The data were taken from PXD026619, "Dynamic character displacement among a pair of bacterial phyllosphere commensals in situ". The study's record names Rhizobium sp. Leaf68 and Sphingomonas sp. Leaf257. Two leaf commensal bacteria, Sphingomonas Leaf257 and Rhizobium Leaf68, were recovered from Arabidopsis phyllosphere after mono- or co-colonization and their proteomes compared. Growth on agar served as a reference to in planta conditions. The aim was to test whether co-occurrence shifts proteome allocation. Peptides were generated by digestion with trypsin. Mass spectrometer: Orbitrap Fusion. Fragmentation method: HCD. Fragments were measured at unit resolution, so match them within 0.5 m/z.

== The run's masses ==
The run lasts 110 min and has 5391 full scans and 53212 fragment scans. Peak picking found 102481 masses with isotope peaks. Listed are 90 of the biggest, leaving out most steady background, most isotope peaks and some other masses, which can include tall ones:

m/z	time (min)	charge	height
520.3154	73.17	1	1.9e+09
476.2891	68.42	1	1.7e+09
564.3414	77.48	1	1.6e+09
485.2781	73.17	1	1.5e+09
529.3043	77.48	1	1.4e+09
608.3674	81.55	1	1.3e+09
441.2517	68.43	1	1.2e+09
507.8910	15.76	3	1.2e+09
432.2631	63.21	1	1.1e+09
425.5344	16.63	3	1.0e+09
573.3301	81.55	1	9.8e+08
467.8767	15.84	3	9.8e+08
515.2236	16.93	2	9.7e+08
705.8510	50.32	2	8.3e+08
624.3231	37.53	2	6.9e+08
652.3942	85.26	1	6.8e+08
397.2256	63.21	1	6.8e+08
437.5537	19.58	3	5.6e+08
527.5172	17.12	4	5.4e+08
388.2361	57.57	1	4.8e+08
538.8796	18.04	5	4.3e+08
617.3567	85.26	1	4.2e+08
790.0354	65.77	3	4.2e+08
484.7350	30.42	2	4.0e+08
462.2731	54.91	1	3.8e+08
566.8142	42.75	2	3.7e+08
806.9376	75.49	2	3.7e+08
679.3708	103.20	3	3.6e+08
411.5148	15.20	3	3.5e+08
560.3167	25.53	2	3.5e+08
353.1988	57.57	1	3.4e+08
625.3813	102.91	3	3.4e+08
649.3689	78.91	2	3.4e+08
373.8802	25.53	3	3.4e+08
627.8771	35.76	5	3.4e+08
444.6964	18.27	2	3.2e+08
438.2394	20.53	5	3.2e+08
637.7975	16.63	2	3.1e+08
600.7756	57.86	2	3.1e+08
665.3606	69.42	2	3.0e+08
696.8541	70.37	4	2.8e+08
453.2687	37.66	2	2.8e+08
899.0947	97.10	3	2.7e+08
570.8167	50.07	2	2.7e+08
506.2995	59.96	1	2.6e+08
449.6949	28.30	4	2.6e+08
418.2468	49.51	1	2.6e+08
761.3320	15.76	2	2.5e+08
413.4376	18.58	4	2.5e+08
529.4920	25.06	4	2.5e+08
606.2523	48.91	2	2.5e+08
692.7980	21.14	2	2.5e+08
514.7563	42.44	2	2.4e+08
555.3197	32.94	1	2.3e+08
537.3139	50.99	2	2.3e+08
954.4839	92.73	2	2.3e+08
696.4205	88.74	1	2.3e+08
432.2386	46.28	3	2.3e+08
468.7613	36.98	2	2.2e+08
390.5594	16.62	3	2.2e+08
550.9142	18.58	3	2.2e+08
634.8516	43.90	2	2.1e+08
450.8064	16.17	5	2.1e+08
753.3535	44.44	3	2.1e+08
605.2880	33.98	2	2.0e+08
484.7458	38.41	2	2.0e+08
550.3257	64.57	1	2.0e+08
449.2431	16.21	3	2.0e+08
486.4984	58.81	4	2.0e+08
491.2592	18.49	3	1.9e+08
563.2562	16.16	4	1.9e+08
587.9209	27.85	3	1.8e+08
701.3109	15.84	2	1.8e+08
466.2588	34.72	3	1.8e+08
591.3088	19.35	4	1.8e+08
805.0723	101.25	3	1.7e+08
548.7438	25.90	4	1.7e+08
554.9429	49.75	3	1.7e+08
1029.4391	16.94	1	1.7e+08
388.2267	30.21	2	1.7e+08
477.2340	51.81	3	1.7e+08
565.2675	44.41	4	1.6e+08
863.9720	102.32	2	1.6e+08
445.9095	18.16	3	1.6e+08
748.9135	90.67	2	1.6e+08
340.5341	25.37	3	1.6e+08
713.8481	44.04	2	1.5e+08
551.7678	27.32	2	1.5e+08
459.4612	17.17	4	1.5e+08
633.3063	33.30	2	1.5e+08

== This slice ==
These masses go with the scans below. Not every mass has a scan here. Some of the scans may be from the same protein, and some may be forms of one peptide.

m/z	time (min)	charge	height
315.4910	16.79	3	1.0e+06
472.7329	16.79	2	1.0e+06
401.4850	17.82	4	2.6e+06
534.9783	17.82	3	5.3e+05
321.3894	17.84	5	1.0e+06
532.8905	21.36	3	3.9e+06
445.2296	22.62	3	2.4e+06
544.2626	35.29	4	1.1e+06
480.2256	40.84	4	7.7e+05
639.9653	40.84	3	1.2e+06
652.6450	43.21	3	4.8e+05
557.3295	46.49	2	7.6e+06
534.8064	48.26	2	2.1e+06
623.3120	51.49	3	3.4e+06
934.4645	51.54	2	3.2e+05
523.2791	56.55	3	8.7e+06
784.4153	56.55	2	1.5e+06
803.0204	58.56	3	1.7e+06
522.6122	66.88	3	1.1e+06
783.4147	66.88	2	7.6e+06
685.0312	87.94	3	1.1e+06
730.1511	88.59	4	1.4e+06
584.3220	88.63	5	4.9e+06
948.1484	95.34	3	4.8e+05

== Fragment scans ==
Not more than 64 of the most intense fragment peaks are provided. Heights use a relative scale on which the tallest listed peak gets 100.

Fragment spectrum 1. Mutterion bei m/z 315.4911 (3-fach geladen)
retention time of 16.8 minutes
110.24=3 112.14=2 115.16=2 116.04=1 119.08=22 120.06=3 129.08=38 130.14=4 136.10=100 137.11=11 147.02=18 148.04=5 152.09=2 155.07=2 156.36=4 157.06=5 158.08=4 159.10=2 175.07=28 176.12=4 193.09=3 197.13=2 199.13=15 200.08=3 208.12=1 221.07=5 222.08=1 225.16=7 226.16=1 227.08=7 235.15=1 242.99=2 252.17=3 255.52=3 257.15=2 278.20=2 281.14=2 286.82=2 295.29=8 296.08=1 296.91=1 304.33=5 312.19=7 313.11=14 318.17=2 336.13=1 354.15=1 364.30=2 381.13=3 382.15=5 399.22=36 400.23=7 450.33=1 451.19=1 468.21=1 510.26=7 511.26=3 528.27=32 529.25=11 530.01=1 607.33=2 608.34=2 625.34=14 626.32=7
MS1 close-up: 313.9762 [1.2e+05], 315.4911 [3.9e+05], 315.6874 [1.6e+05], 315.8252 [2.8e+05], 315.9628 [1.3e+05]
Leading candidate: YGVPESHR, 99%
Source protein: Gfo/Idh/MocA family oxidoreductase (N4G62_03175, A0ABU5LMS4, Sphingomonas sanguinis)
Fragment ions: 175.07 is y1+, 312.19 is y2+, 399.22 is y3+, 528.27 is y4+, 625.34 is y5+, 313.11 is y5++, 221.07 is b2+, 510.26 is y4-H2O+, 193.09 is a2+, 136.10 is imm(Y), 400.23 is y3+ M+1, 529.25 is y4+ M+1, 626.32 is y5+ M+1

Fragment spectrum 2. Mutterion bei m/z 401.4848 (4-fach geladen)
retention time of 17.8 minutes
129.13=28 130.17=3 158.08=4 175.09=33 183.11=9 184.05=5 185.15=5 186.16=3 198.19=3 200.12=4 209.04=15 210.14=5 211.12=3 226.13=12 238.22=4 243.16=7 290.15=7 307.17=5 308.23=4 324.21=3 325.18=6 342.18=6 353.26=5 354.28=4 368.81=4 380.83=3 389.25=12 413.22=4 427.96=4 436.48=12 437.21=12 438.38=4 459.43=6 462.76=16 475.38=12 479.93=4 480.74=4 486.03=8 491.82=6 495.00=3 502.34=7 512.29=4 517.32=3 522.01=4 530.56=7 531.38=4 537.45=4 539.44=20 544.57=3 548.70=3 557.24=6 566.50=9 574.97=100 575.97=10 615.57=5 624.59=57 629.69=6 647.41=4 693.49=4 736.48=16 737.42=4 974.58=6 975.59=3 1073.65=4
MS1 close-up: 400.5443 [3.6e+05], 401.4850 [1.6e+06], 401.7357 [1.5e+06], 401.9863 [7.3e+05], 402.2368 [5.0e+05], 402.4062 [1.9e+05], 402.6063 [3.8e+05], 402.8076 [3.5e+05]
Leading candidate: INKVAQGRPHIVDR, 98%
Source protein: Carbamoyl phosphate synthase large chain (carB, A0A147J9B3, Sphingomonas sanguinis)
Fragment ions: 175.09 is y1+, 290.15 is y2+, 389.25 is y3+, 502.34 is y4+, 736.48 is y6+, 475.38 is y8++, 539.44 is y9++, 574.97 is y10++, 624.59 is y11++, 158.08 is y1-NH3+, 200.12 is a2+, 737.42 is y6+ M+1

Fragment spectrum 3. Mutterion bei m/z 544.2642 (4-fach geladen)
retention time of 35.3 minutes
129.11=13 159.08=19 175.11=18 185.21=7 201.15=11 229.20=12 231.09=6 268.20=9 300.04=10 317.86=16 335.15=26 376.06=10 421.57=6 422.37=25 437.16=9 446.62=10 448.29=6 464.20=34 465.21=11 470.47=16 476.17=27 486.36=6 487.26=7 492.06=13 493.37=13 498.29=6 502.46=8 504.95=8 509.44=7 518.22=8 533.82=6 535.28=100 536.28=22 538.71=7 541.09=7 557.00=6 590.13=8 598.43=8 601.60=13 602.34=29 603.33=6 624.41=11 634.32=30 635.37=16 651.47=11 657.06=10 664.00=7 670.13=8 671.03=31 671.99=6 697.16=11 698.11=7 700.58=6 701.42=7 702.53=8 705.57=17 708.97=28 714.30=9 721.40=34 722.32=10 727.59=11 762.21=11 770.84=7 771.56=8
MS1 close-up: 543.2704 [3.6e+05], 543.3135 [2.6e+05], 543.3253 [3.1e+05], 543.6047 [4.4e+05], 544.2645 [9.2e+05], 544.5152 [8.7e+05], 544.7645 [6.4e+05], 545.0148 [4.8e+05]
Leading candidate: AGKHVMC(+57.02)EKPMAISVAEC(+57.02)R, 99%
Source protein: Gfo/Idh/MocA family oxidoreductase (N4G62_03175, A0ABU5LMS4, Sphingomonas sanguinis)
Fragment ions: 175.11 is y1+, 335.15 is y2+, 464.20 is y3+, 535.28 is y4+, 268.20 is y4++, 634.32 is y5+, 317.86 is y5++, 721.40 is y6+, 129.11 is b2+, 493.37 is b5+, 624.41 is b6+, 671.03 is b12++, 727.59 is b13++, 770.84 is b14++, 518.22 is y4-NH3+, 229.20 is a3+, 465.21 is y3+ M+1, 536.28 is y4+ M+1, 722.32 is y6+ M+1

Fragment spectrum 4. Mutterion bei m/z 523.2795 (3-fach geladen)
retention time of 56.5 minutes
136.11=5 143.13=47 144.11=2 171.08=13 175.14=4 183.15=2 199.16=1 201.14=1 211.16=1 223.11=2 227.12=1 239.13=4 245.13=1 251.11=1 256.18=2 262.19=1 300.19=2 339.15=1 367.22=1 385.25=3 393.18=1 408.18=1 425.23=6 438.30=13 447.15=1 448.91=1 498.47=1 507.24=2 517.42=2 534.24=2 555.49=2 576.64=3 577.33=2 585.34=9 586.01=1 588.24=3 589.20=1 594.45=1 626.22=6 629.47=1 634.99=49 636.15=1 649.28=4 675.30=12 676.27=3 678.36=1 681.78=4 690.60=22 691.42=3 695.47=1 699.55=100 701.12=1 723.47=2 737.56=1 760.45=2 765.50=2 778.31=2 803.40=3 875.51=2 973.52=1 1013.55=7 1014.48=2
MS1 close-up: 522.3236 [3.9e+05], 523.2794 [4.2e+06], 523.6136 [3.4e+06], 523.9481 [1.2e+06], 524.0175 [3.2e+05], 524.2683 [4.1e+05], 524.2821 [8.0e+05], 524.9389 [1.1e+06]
Leading candidate: GLEVRPLQSYYSR, 99%
Source protein: Carbamoyl phosphate synthase large chain (carB, A0A147J9B3, Sphingomonas sanguinis)
Fragment ions: 175.14 is y1+, 425.23 is y3+, 588.24 is y4+, 675.30 is y5+, 803.40 is y6+, 1013.55 is y8+, 585.34 is y9++, 634.99 is y10++, 699.55 is y11++, 171.08 is b2+, 765.50 is b7+, 690.60 is y11-H2O++, 438.30 is b8-H2O++, 143.13 is a2+, 517.42 is parent-H2O+++, 136.11 is imm(Y), 589.20 is y4+ M+1, 676.27 is y5+ M+1, 1014.48 is y8+ M+1

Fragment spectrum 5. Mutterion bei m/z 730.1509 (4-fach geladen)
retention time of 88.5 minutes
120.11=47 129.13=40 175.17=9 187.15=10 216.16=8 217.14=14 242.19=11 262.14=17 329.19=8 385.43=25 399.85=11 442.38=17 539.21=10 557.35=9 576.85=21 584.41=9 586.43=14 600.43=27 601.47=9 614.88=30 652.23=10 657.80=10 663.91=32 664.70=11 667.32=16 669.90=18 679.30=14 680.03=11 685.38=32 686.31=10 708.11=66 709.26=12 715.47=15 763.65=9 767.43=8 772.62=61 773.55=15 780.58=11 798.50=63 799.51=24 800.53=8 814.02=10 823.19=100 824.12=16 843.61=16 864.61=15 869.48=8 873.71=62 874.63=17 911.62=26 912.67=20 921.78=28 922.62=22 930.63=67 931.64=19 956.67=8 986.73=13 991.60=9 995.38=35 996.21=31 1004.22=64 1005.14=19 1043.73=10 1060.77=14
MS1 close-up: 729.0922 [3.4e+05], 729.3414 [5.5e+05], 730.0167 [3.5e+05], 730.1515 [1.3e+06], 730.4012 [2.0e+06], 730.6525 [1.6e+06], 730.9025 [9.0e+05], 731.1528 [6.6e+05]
Leading candidate: IKDGGITLIFNTTEGWQSLKDSKPIR, 99%
Source protein: Carbamoyl phosphate synthase large chain (carB, A0A147J9B3, Sphingomonas sanguinis)
Fragment ions: 175.17 is y1+, 385.43 is y3+, 600.43 is y5+, 715.47 is y6+, 843.61 is y7+, 956.67 is y8+, 1043.73 is y9+, 586.43 is y10++, 772.62 is y13++, 823.19 is y14++, 873.71 is y15++, 930.63 is y16++, 1004.22 is y17++, 1060.77 is y18++, 242.19 is b2+, 584.41 is b6+, 685.38 is b7+, 798.50 is b8+, 399.85 is b8++, 911.62 is b9+, 329.19 is a3+, 120.11 is imm(F), 601.47 is y5+ M+1, 686.31 is b7+ M+1, 799.51 is b8+ M+1

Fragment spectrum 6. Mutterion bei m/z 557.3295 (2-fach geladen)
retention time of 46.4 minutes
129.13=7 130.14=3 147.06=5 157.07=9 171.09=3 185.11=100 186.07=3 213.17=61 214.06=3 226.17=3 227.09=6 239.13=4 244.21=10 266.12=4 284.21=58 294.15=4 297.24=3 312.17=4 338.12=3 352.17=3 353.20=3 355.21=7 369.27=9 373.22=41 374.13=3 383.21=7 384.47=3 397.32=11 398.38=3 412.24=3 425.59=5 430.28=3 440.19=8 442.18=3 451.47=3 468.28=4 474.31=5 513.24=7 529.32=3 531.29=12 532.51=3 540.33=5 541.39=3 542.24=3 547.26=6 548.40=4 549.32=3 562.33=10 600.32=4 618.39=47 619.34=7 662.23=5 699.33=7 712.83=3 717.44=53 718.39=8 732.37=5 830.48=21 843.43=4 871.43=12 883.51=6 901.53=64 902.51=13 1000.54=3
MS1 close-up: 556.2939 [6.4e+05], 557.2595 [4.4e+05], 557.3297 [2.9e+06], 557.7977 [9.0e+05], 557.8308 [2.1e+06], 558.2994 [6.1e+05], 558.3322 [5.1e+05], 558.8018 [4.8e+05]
Leading candidate: LVALVSGTPEK, 99%
Source protein: a variant or close relative of Gfo/Idh/MocA family oxidoreductase (N4G62_03175, A0ABU5LMS4, Sphingomonas sanguinis)
Fragment ions: 147.06 is y1+, 373.22 is y3+, 474.31 is y4+, 531.29 is y5+, 618.39 is y6+, 717.44 is y7+, 830.48 is y8+, 901.53 is y9+, 1000.54 is y10+, 213.17 is b2+, 284.21 is b3+, 397.32 is b4+, 129.13 is y1-H2O+, 355.21 is y3-H2O+, 513.24 is y5-H2O+, 600.32 is y6-H2O+, 699.33 is y7-H2O+, 883.51 is y9-H2O+, 185.11 is a2+, 369.27 is a4+, 374.13 is y3+ M+1, 398.38 is b4+ M+1, 619.34 is y6+ M+1, 718.39 is y7+ M+1, 902.51 is y9+ M+1

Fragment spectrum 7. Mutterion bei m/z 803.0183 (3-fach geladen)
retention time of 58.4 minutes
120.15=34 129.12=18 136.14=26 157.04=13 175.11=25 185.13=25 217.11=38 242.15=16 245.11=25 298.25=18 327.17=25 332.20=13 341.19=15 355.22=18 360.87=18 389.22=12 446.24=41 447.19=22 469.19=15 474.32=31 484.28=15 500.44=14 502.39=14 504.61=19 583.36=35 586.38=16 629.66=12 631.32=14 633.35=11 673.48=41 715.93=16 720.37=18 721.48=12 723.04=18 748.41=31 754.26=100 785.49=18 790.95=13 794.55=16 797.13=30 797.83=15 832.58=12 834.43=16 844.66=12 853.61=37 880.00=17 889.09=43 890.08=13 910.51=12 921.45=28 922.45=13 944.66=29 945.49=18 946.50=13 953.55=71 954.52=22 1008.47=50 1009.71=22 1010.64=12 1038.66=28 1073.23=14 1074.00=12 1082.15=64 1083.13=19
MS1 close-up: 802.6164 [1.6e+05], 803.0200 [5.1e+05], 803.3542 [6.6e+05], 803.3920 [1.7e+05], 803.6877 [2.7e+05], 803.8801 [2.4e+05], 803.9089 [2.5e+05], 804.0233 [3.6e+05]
Leading candidate: FPSGIEATC(+57.02)VSSYSSNHNMYR, 99%
Source protein: Gfo/Idh/MocA family oxidoreductase (N4G62_03175, A0ABU5LMS4, Sphingomonas sanguinis)
Fragment ions: 175.11 is y1+, 469.19 is y3+, 583.36 is y4+, 720.37 is y5+, 360.87 is y5++, 834.43 is y6+, 921.45 is y7+, 1008.47 is y8+, 586.38 is y9++, 673.48 is y11++, 723.04 is y12++, 853.61 is y14++, 889.09 is y15++, 953.55 is y16++, 1038.66 is y18++, 1082.15 is y19++, 754.26 is y20+++, 245.11 is b2+, 332.20 is b3+, 389.22 is b4+, 502.39 is b5+, 631.32 is b6+, 484.28 is b5-H2O+, 785.49 is b8-H2O+, 217.11 is a2+, 474.32 is a5+, 844.66 is b16++ or y14-H2O++, 797.13 is parent-H2O+++, 120.15 is imm(F), 136.14 is imm(Y), 922.45 is y7+ M+1

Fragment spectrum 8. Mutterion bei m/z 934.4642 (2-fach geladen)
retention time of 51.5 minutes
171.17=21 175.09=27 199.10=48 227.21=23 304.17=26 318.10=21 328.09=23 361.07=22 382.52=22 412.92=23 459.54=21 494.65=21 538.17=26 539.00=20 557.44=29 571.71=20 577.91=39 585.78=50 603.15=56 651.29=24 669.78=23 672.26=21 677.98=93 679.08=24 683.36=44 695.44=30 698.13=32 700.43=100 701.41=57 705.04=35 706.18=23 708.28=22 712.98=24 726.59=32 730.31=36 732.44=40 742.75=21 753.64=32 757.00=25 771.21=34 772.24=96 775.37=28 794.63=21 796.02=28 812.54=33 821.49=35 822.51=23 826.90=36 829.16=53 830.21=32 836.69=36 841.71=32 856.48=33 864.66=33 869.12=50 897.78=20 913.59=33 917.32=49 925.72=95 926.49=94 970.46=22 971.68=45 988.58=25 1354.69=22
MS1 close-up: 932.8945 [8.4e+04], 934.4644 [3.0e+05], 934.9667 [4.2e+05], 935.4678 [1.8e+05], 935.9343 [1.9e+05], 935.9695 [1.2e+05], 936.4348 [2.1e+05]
Leading candidate: IITADHGFNAQPNQWR, 99%
Source protein: Gfo/Idh/MocA family oxidoreductase (N4G62_03175, A0ABU5LMS4, Sphingomonas sanguinis)
Fragment ions: 175.09 is y1+, 361.07 is y2+, 603.15 is y4+, 700.43 is y5+, 1354.69 is y11+, 677.98 is y11++, 771.21 is y13++, 821.49 is y14++, 227.21 is b2+, 328.09 is b3+, 651.29 is b6+, 708.28 is b7+, 199.10 is a2+, 925.72 is parent-H2O++, 701.41 is y5+ M+1

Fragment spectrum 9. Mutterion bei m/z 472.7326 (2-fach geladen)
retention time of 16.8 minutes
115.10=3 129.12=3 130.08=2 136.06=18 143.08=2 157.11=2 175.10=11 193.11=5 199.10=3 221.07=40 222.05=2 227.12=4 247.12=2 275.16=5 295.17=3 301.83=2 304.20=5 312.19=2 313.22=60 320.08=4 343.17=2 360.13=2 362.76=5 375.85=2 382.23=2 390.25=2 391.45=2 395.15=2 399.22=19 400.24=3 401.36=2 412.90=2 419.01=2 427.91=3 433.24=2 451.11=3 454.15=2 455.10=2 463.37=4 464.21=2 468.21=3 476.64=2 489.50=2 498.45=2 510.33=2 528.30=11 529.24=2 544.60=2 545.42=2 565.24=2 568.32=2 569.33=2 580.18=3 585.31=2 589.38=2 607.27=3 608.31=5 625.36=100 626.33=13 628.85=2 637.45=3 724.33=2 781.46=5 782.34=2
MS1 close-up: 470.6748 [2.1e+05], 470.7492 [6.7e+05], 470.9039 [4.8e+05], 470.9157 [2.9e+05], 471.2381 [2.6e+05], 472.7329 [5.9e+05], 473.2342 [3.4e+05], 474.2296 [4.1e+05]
Same neutral mass as scan 1, at another charge and at about the same time. Shared peaks include that scan's b2+, y1+, y2+, y3+, y4+, y5+ and y5++.
Leading candidate: YGVPESHR, 99%
Source protein: Gfo/Idh/MocA family oxidoreductase (N4G62_03175, A0ABU5LMS4, Sphingomonas sanguinis)
Fragment ions: 175.10 is y1+, 312.19 is y2+, 399.22 is y3+, 528.30 is y4+, 625.36 is y5+, 313.22 is y5++, 724.33 is y6+, 362.76 is y6++, 781.46 is y7+, 221.07 is b2+, 320.08 is b3+, 295.17 is y2-NH3+, 607.27 is y5-H2O+, 608.31 is y5-NH3+, 193.11 is a2+, 400.24 is y3+ M+1, 529.24 is y4+ M+1, 626.33 is y5+ M+1, 782.34 is y7+ M+1

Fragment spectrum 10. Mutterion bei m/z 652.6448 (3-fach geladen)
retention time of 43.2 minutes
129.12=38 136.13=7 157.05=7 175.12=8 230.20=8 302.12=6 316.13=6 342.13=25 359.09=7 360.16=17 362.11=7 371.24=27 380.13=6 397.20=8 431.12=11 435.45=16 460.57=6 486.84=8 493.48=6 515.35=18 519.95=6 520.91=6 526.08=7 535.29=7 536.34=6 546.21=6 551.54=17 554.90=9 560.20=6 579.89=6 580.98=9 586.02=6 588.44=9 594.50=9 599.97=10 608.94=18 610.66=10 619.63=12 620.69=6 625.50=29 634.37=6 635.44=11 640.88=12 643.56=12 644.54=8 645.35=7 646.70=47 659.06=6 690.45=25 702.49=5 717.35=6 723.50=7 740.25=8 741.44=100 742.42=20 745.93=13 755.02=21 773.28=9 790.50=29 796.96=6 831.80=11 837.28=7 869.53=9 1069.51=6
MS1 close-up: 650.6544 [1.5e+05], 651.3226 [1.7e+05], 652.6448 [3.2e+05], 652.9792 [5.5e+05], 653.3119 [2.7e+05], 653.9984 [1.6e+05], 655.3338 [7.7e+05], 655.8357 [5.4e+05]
Leading candidate: no reliable match

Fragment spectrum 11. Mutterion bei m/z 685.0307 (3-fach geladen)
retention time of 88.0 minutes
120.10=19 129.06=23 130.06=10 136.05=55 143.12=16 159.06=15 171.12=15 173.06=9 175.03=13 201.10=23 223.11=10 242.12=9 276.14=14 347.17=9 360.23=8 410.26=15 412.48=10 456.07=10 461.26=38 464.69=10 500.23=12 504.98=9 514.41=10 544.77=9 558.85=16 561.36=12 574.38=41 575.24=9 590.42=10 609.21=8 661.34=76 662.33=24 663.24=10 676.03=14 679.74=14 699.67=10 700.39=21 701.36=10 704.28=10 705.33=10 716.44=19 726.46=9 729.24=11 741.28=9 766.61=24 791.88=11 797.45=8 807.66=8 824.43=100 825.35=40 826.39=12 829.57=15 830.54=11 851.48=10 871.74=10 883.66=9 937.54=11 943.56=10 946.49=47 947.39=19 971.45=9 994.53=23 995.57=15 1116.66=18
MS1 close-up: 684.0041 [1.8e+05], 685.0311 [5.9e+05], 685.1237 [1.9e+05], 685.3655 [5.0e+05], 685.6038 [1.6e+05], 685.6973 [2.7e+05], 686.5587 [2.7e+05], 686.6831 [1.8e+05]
Leading candidate: KLSGGGSLMDIGIYSLNATR, 99%
Source protein: Gfo/Idh/MocA family oxidoreductase (N4G62_03175, A0ABU5LMS4, Sphingomonas sanguinis)
Fragment ions: 175.03 is y1+, 276.14 is y2+, 347.17 is y3+, 461.26 is y4+, 574.38 is y5+, 661.34 is y6+, 824.43 is y7+, 937.54 is y8+, 994.53 is y9+, 242.12 is b2+, 500.23 is b6+, 700.39 is b8+, 946.49 is b10+, 1116.66 is b12+, 558.85 is b12++, 464.69 is b10-H2O++, 136.05 is imm(Y), 575.24 is y5+ M+1, 662.33 is y6+ M+1, 701.36 is b8+ M+1, 825.35 is y7+ M+1, 947.39 is b10+ M+1, 995.57 is y9+ M+1

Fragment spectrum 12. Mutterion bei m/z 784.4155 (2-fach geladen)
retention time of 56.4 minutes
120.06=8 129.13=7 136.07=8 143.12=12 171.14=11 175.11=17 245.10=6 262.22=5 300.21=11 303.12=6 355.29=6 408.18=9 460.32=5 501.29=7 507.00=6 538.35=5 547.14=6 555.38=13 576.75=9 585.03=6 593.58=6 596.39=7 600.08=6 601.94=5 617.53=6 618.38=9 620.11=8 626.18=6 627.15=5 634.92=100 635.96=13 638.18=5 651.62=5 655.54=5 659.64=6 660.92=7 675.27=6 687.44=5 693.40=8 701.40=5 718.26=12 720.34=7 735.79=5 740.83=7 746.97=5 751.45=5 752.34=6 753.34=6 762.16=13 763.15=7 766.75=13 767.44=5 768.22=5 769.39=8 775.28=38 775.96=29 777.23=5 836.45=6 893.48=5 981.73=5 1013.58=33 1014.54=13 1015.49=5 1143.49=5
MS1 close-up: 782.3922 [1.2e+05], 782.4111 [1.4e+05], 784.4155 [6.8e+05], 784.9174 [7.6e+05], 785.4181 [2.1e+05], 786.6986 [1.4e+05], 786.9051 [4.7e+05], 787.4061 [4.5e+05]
The same neutral mass as scan 4, in a different charge state and at about the same time. Recurring here: that scan's b2+, y1+, y5+, y8+ and y10++.
Leading candidate: GLEVRPLQSYYSR, 99%
Source protein: Carbamoyl phosphate synthase large chain (carB, A0A147J9B3, Sphingomonas sanguinis)
Fragment ions: 175.11 is y1+, 262.22 is y2+, 675.27 is y5+, 1013.58 is y8+, 634.92 is y10++, 171.14 is b2+, 300.21 is b3+, 555.38 is b5+, 893.48 is b8+, 245.10 is y2-NH3+, 408.18 is y3-NH3+, 538.35 is b5-NH3+, 143.12 is a2+, 775.28 is parent-H2O++, 136.07 is imm(Y), 1014.54 is y8+ M+1

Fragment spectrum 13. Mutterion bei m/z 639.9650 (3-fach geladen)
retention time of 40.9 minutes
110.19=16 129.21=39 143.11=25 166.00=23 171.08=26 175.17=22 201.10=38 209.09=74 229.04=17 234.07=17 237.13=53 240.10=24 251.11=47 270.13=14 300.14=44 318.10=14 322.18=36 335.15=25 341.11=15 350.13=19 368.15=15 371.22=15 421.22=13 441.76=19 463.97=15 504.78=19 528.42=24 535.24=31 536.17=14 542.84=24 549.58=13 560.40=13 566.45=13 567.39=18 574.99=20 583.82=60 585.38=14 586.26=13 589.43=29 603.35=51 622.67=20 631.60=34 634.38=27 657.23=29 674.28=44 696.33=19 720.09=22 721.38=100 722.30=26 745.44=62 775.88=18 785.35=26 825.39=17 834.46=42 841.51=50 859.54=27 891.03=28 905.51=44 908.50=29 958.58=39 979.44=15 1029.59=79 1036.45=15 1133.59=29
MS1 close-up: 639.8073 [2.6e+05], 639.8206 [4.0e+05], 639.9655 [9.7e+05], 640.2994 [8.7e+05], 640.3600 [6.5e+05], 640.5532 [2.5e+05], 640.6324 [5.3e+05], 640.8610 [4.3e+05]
Relative to scan 3, the neutral mass is about 256.15 Da lighter. Shared peaks include that scan's y1+, y2+, y4+, y5+ and y6+. Shifted by that mass, divided by the ion's charge: that scan's b5+ to 237.13 (b2+ here), b6+ to 368.15 (b3+ here), b12++ to 542.84 (b9++ here).
Leading candidate: HVMC(+57.02)EKPMAISVAEC(+57.02)R, 99%
Source protein: Gfo/Idh/MocA family oxidoreductase (N4G62_03175, A0ABU5LMS4, Sphingomonas sanguinis)
Fragment ions: 175.17 is y1+, 335.15 is y2+, 535.24 is y4+, 634.38 is y5+, 721.38 is y6+, 834.46 is y7+, 905.51 is y8+, 1036.45 is y9+, 1133.59 is y10+, 567.39 is y10++, 631.60 is y11++, 696.33 is y12++, 775.88 is y13++, 841.51 is y14++, 891.03 is y15++, 237.13 is b2+, 368.15 is b3+, 657.23 is b5+, 785.35 is b6+, 441.76 is b7++, 542.84 is b9++, 350.13 is b3-H2O+, 209.09 is a2+, 536.17 is y4+ M+1, 722.30 is y6+ M+1

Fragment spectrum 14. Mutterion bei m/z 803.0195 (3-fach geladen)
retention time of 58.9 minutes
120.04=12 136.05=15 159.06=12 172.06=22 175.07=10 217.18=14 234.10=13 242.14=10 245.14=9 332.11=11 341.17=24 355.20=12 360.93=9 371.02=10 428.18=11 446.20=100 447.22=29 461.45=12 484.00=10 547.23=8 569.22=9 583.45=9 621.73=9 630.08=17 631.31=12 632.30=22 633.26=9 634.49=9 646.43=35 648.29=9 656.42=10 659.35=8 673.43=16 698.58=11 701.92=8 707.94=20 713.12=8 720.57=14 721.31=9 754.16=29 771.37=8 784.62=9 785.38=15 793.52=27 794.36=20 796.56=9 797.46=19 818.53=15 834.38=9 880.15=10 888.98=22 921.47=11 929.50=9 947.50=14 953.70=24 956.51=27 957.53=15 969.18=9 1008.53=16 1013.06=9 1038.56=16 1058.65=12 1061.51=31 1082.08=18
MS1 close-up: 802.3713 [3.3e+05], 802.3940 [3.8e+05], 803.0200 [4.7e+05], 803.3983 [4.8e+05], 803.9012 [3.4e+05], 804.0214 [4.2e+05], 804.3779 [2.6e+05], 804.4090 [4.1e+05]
The same precursor as scan 7 and at about the same time. Recurring here: scan 7's y6+, y7+, y8+, y11++, y15++, y16++, y18++ and y19++.
Leading candidate: FPSGIEATC(+57.02)VSSYSSNHNMYR, 99%
Source protein: Gfo/Idh/MocA family oxidoreductase (N4G62_03175, A0ABU5LMS4, Sphingomonas sanguinis)
Fragment ions: 175.07 is y1+, 583.45 is y4+, 834.38 is y6+, 921.47 is y7+, 461.45 is y7++, 1008.53 is y8+, 673.43 is y11++, 888.98 is y15++, 953.70 is y16++, 1038.56 is y18++, 1082.08 is y19++, 245.14 is b2+, 332.11 is b3+, 785.38 is b8-H2O+, 217.18 is a2+, 120.04 is imm(F), 136.05 is imm(Y)

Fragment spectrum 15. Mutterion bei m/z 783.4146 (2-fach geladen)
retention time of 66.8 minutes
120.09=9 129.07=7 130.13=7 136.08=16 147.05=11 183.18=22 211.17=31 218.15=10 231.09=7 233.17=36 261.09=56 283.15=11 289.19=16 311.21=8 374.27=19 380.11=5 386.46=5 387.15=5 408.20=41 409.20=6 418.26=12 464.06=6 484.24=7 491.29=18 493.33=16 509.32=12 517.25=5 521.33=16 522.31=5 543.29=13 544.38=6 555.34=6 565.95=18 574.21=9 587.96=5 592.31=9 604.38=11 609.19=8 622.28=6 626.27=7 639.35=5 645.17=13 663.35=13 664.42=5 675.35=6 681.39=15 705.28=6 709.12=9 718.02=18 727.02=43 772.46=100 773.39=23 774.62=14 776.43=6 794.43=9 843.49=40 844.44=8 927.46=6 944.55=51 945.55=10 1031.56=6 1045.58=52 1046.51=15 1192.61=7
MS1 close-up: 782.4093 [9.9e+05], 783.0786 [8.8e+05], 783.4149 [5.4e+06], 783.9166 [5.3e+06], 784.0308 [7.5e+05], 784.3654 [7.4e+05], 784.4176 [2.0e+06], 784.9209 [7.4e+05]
Leading candidate: IPYFTTAPASVEAAK, 99%
Source protein: Carbamoyl phosphate synthase large chain (carB, A0A147J9B3, Sphingomonas sanguinis)
Fragment ions: 147.05 is y1+, 218.15 is y2+, 289.19 is y3+, 418.26 is y4+, 517.25 is y5+, 675.35 is y7+, 772.46 is y8+, 843.49 is y9+, 944.55 is y10+, 1045.58 is y11+, 1192.61 is y12+, 727.02 is y14++, 211.17 is b2+, 374.27 is b3+, 521.33 is b4+, 622.28 is b5+, 794.43 is b7+, 129.07 is y1-H2O+, 130.13 is y1-NH3+, 927.46 is y10-NH3+, 587.96 is y12-H2O++, 718.02 is y14-H2O++, 705.28 is b6-H2O+, 776.43 is b7-H2O+, 1031.56 is b10-H2O+, 183.18 is a2+, 493.33 is a4+, 604.38 is y6+ or b5-H2O+, 120.09 is imm(F), 136.08 is imm(Y), 522.31 is b4+ M+1, 773.39 is y8+ M+1, 844.44 is y9+ M+1, 945.55 is y10+ M+1, 1046.51 is y11+ M+1

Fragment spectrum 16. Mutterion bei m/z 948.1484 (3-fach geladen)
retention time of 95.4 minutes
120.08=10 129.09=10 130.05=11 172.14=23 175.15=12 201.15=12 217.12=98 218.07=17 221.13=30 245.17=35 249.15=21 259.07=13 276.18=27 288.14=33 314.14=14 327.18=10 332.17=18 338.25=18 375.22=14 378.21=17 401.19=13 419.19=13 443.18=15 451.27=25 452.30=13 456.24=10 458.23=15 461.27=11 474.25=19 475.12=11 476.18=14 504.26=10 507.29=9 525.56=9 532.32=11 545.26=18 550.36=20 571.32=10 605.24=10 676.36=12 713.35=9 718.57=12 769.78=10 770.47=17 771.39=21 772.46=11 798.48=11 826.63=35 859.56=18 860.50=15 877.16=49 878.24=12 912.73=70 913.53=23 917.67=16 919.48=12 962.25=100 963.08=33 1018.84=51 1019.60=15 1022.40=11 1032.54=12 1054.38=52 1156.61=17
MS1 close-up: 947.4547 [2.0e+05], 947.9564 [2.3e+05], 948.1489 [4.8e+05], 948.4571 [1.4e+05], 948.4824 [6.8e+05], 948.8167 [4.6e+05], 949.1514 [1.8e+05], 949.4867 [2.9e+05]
Leading candidate: MLSEAGFAIVATGGTADYLDRAGVTVEK, 99%
Source protein: Carbamoyl phosphate synthase large chain (carB, A0A147J9B3, Sphingomonas sanguinis)
Fragment ions: 276.18 is y2+, 375.22 is y3+, 476.18 is y4+, 288.14 is y5++, 859.56 is y8+, 769.78 is y14++, 826.63 is y16++, 877.16 is y17++, 912.73 is y18++, 962.25 is y19++, 1018.84 is y20++, 1054.38 is y21++, 771.39 is y23+++, 245.17 is b2+, 332.17 is b3+, 461.27 is b4+, 532.32 is b5+, 129.09 is y1-H2O+, 259.07 is y2-NH3+, 458.23 is y4-H2O+, 314.14 is b3-H2O+, 443.18 is b4-H2O+, 571.32 is b6-H2O+, 217.12 is a2+, 120.08 is imm(F)

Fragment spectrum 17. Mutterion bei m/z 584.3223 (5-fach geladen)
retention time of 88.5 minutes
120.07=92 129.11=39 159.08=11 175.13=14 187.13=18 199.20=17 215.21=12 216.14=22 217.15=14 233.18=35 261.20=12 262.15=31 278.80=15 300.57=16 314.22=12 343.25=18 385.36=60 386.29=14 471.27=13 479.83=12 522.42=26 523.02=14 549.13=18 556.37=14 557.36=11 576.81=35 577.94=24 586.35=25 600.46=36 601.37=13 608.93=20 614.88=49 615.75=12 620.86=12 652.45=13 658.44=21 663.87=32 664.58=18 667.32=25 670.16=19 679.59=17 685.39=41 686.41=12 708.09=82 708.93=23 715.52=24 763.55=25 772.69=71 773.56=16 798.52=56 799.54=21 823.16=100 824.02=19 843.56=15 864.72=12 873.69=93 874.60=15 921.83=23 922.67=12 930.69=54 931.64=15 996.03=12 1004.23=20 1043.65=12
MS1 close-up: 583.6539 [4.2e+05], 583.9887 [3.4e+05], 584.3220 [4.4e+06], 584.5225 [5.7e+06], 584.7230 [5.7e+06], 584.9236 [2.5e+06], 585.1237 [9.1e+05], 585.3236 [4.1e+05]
The same neutral mass as scan 5, at another charge and at about the same time. Shared peaks include that scan's y6+, y7+, y9+, y13++, y14++, y15++, y16++ and y17++.
Leading candidate: IKDGGITLIFNTTEGWQSLKDSKPIR, 99%
Source protein: Carbamoyl phosphate synthase large chain (carB, A0A147J9B3, Sphingomonas sanguinis)
Fragment ions: 175.13 is y1+, 385.36 is y3+, 600.46 is y5+, 715.52 is y6+, 843.56 is y7+, 1043.65 is y9+, 522.42 is y9++, 772.69 is y13++, 823.16 is y14++, 873.69 is y15++, 930.69 is y16++, 1004.23 is y17++, 471.27 is b5+, 685.39 is b7+, 343.25 is b7++, 798.52 is b8+, 556.37 is a6+, 120.07 is imm(F), 159.08 is imm(W), 386.29 is y3+ M+1, 601.37 is y5+ M+1, 686.41 is b7+ M+1, 799.54 is b8+ M+1

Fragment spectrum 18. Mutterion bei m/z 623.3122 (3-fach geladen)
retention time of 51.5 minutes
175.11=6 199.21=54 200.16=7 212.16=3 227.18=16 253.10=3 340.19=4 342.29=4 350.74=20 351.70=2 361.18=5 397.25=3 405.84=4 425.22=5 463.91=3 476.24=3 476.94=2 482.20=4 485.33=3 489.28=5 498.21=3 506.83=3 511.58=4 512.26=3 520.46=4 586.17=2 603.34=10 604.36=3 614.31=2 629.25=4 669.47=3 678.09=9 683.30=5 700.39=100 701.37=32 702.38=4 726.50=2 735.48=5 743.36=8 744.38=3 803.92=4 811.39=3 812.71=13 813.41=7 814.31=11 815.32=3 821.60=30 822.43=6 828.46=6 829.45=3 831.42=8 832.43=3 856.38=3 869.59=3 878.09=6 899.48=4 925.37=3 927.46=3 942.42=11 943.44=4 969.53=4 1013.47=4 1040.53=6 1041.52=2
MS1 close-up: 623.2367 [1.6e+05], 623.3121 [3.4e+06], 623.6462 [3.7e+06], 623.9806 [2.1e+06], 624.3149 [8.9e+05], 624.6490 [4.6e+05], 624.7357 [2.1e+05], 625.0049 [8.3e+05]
Same neutral mass as scan 8, in a different charge state and at about the same time. The peaks in common include scan 8's b2+, y1+, y2+, y4+, y5+, y11++ and y14++.
Leading candidate: IITADHGFNAQPNQWR, 99%
Source protein: Gfo/Idh/MocA family oxidoreductase (N4G62_03175, A0ABU5LMS4, Sphingomonas sanguinis)
Fragment ions: 175.11 is y1+, 361.18 is y2+, 489.28 is y3+, 603.34 is y4+, 700.39 is y5+, 350.74 is y5++, 828.46 is y6+, 899.48 is y7+, 1013.47 is y8+, 678.09 is y11++, 735.48 is y12++, 821.60 is y14++, 878.09 is y15++, 227.18 is b2+, 969.53 is b9+, 485.33 is b9++, 1040.53 is b10+, 683.30 is y5-NH3+, 811.39 is y6-NH3+, 199.21 is a2+, 812.71 is y14-H2O++ or y14-NH3++, 604.36 is y4+ M+1, 701.37 is y5+ M+1, 829.45 is y6+ M+1, 1041.52 is b10+ M+1

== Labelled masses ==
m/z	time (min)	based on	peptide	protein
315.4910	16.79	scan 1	YGVPESHR	Gfo/Idh/MocA family oxidoreductase (A0ABU5LMS4)
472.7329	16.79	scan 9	YGVPESHR	Gfo/Idh/MocA family oxidoreductase (A0ABU5LMS4)
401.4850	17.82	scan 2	INKVAQGRPHIVDR	carB
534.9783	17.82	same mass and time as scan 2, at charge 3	INKVAQGRPHIVDR	carB
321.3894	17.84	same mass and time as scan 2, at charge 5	INKVAQGRPHIVDR	carB
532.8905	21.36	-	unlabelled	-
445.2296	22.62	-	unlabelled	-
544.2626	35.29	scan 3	AGKHVMC(+57.02)EKPMAISVAEC(+57.02)R	Gfo/Idh/MocA family oxidoreductase (A0ABU5LMS4)
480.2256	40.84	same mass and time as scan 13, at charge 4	HVMC(+57.02)EKPMAISVAEC(+57.02)R	Gfo/Idh/MocA family oxidoreductase (A0ABU5LMS4)
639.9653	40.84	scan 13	HVMC(+57.02)EKPMAISVAEC(+57.02)R	Gfo/Idh/MocA family oxidoreductase (A0ABU5LMS4)
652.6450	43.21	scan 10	unlabelled	-
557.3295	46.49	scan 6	LVALVSGTPEK	a variant or close relative of Gfo/Idh/MocA family oxidoreductase (A0ABU5LMS4)
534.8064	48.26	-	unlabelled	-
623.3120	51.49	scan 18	IITADHGFNAQPNQWR	Gfo/Idh/MocA family oxidoreductase (A0ABU5LMS4)
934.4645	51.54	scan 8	IITADHGFNAQPNQWR	Gfo/Idh/MocA family oxidoreductase (A0ABU5LMS4)
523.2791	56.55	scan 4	GLEVRPLQSYYSR	carB
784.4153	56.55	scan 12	GLEVRPLQSYYSR	carB
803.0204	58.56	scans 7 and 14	FPSGIEATC(+57.02)VSSYSSNHNMYR	Gfo/Idh/MocA family oxidoreductase (A0ABU5LMS4)
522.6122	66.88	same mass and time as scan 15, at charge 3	IPYFTTAPASVEAAK	carB
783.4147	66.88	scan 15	IPYFTTAPASVEAAK	carB
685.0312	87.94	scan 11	KLSGGGSLMDIGIYSLNATR	Gfo/Idh/MocA family oxidoreductase (A0ABU5LMS4)
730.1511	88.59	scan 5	IKDGGITLIFNTTEGWQSLKDSKPIR	carB
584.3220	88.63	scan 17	IKDGGITLIFNTTEGWQSLKDSKPIR	carB
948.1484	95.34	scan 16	MLSEAGFAIVATGGTADYLDRAGVTVEK	carB

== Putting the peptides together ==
- Scans 1, 3, 6, 7, 8, 9, 11, 13, 14 and 18: 7 peptides of Gfo/Idh/MocA family oxidoreductase (N4G62_03175, A0ABU5LMS4, Sphingomonas sanguinis) or of its close relatives.
- Scans 2, 4, 5, 12, 15, 16 and 17: 5 peptides of Carbamoyl phosphate synthase large chain (carB, A0A147J9B3, Sphingomonas sanguinis). These scans cover residues 997-1064, 1072-1086 and 1095-1107 of its 1110 residues.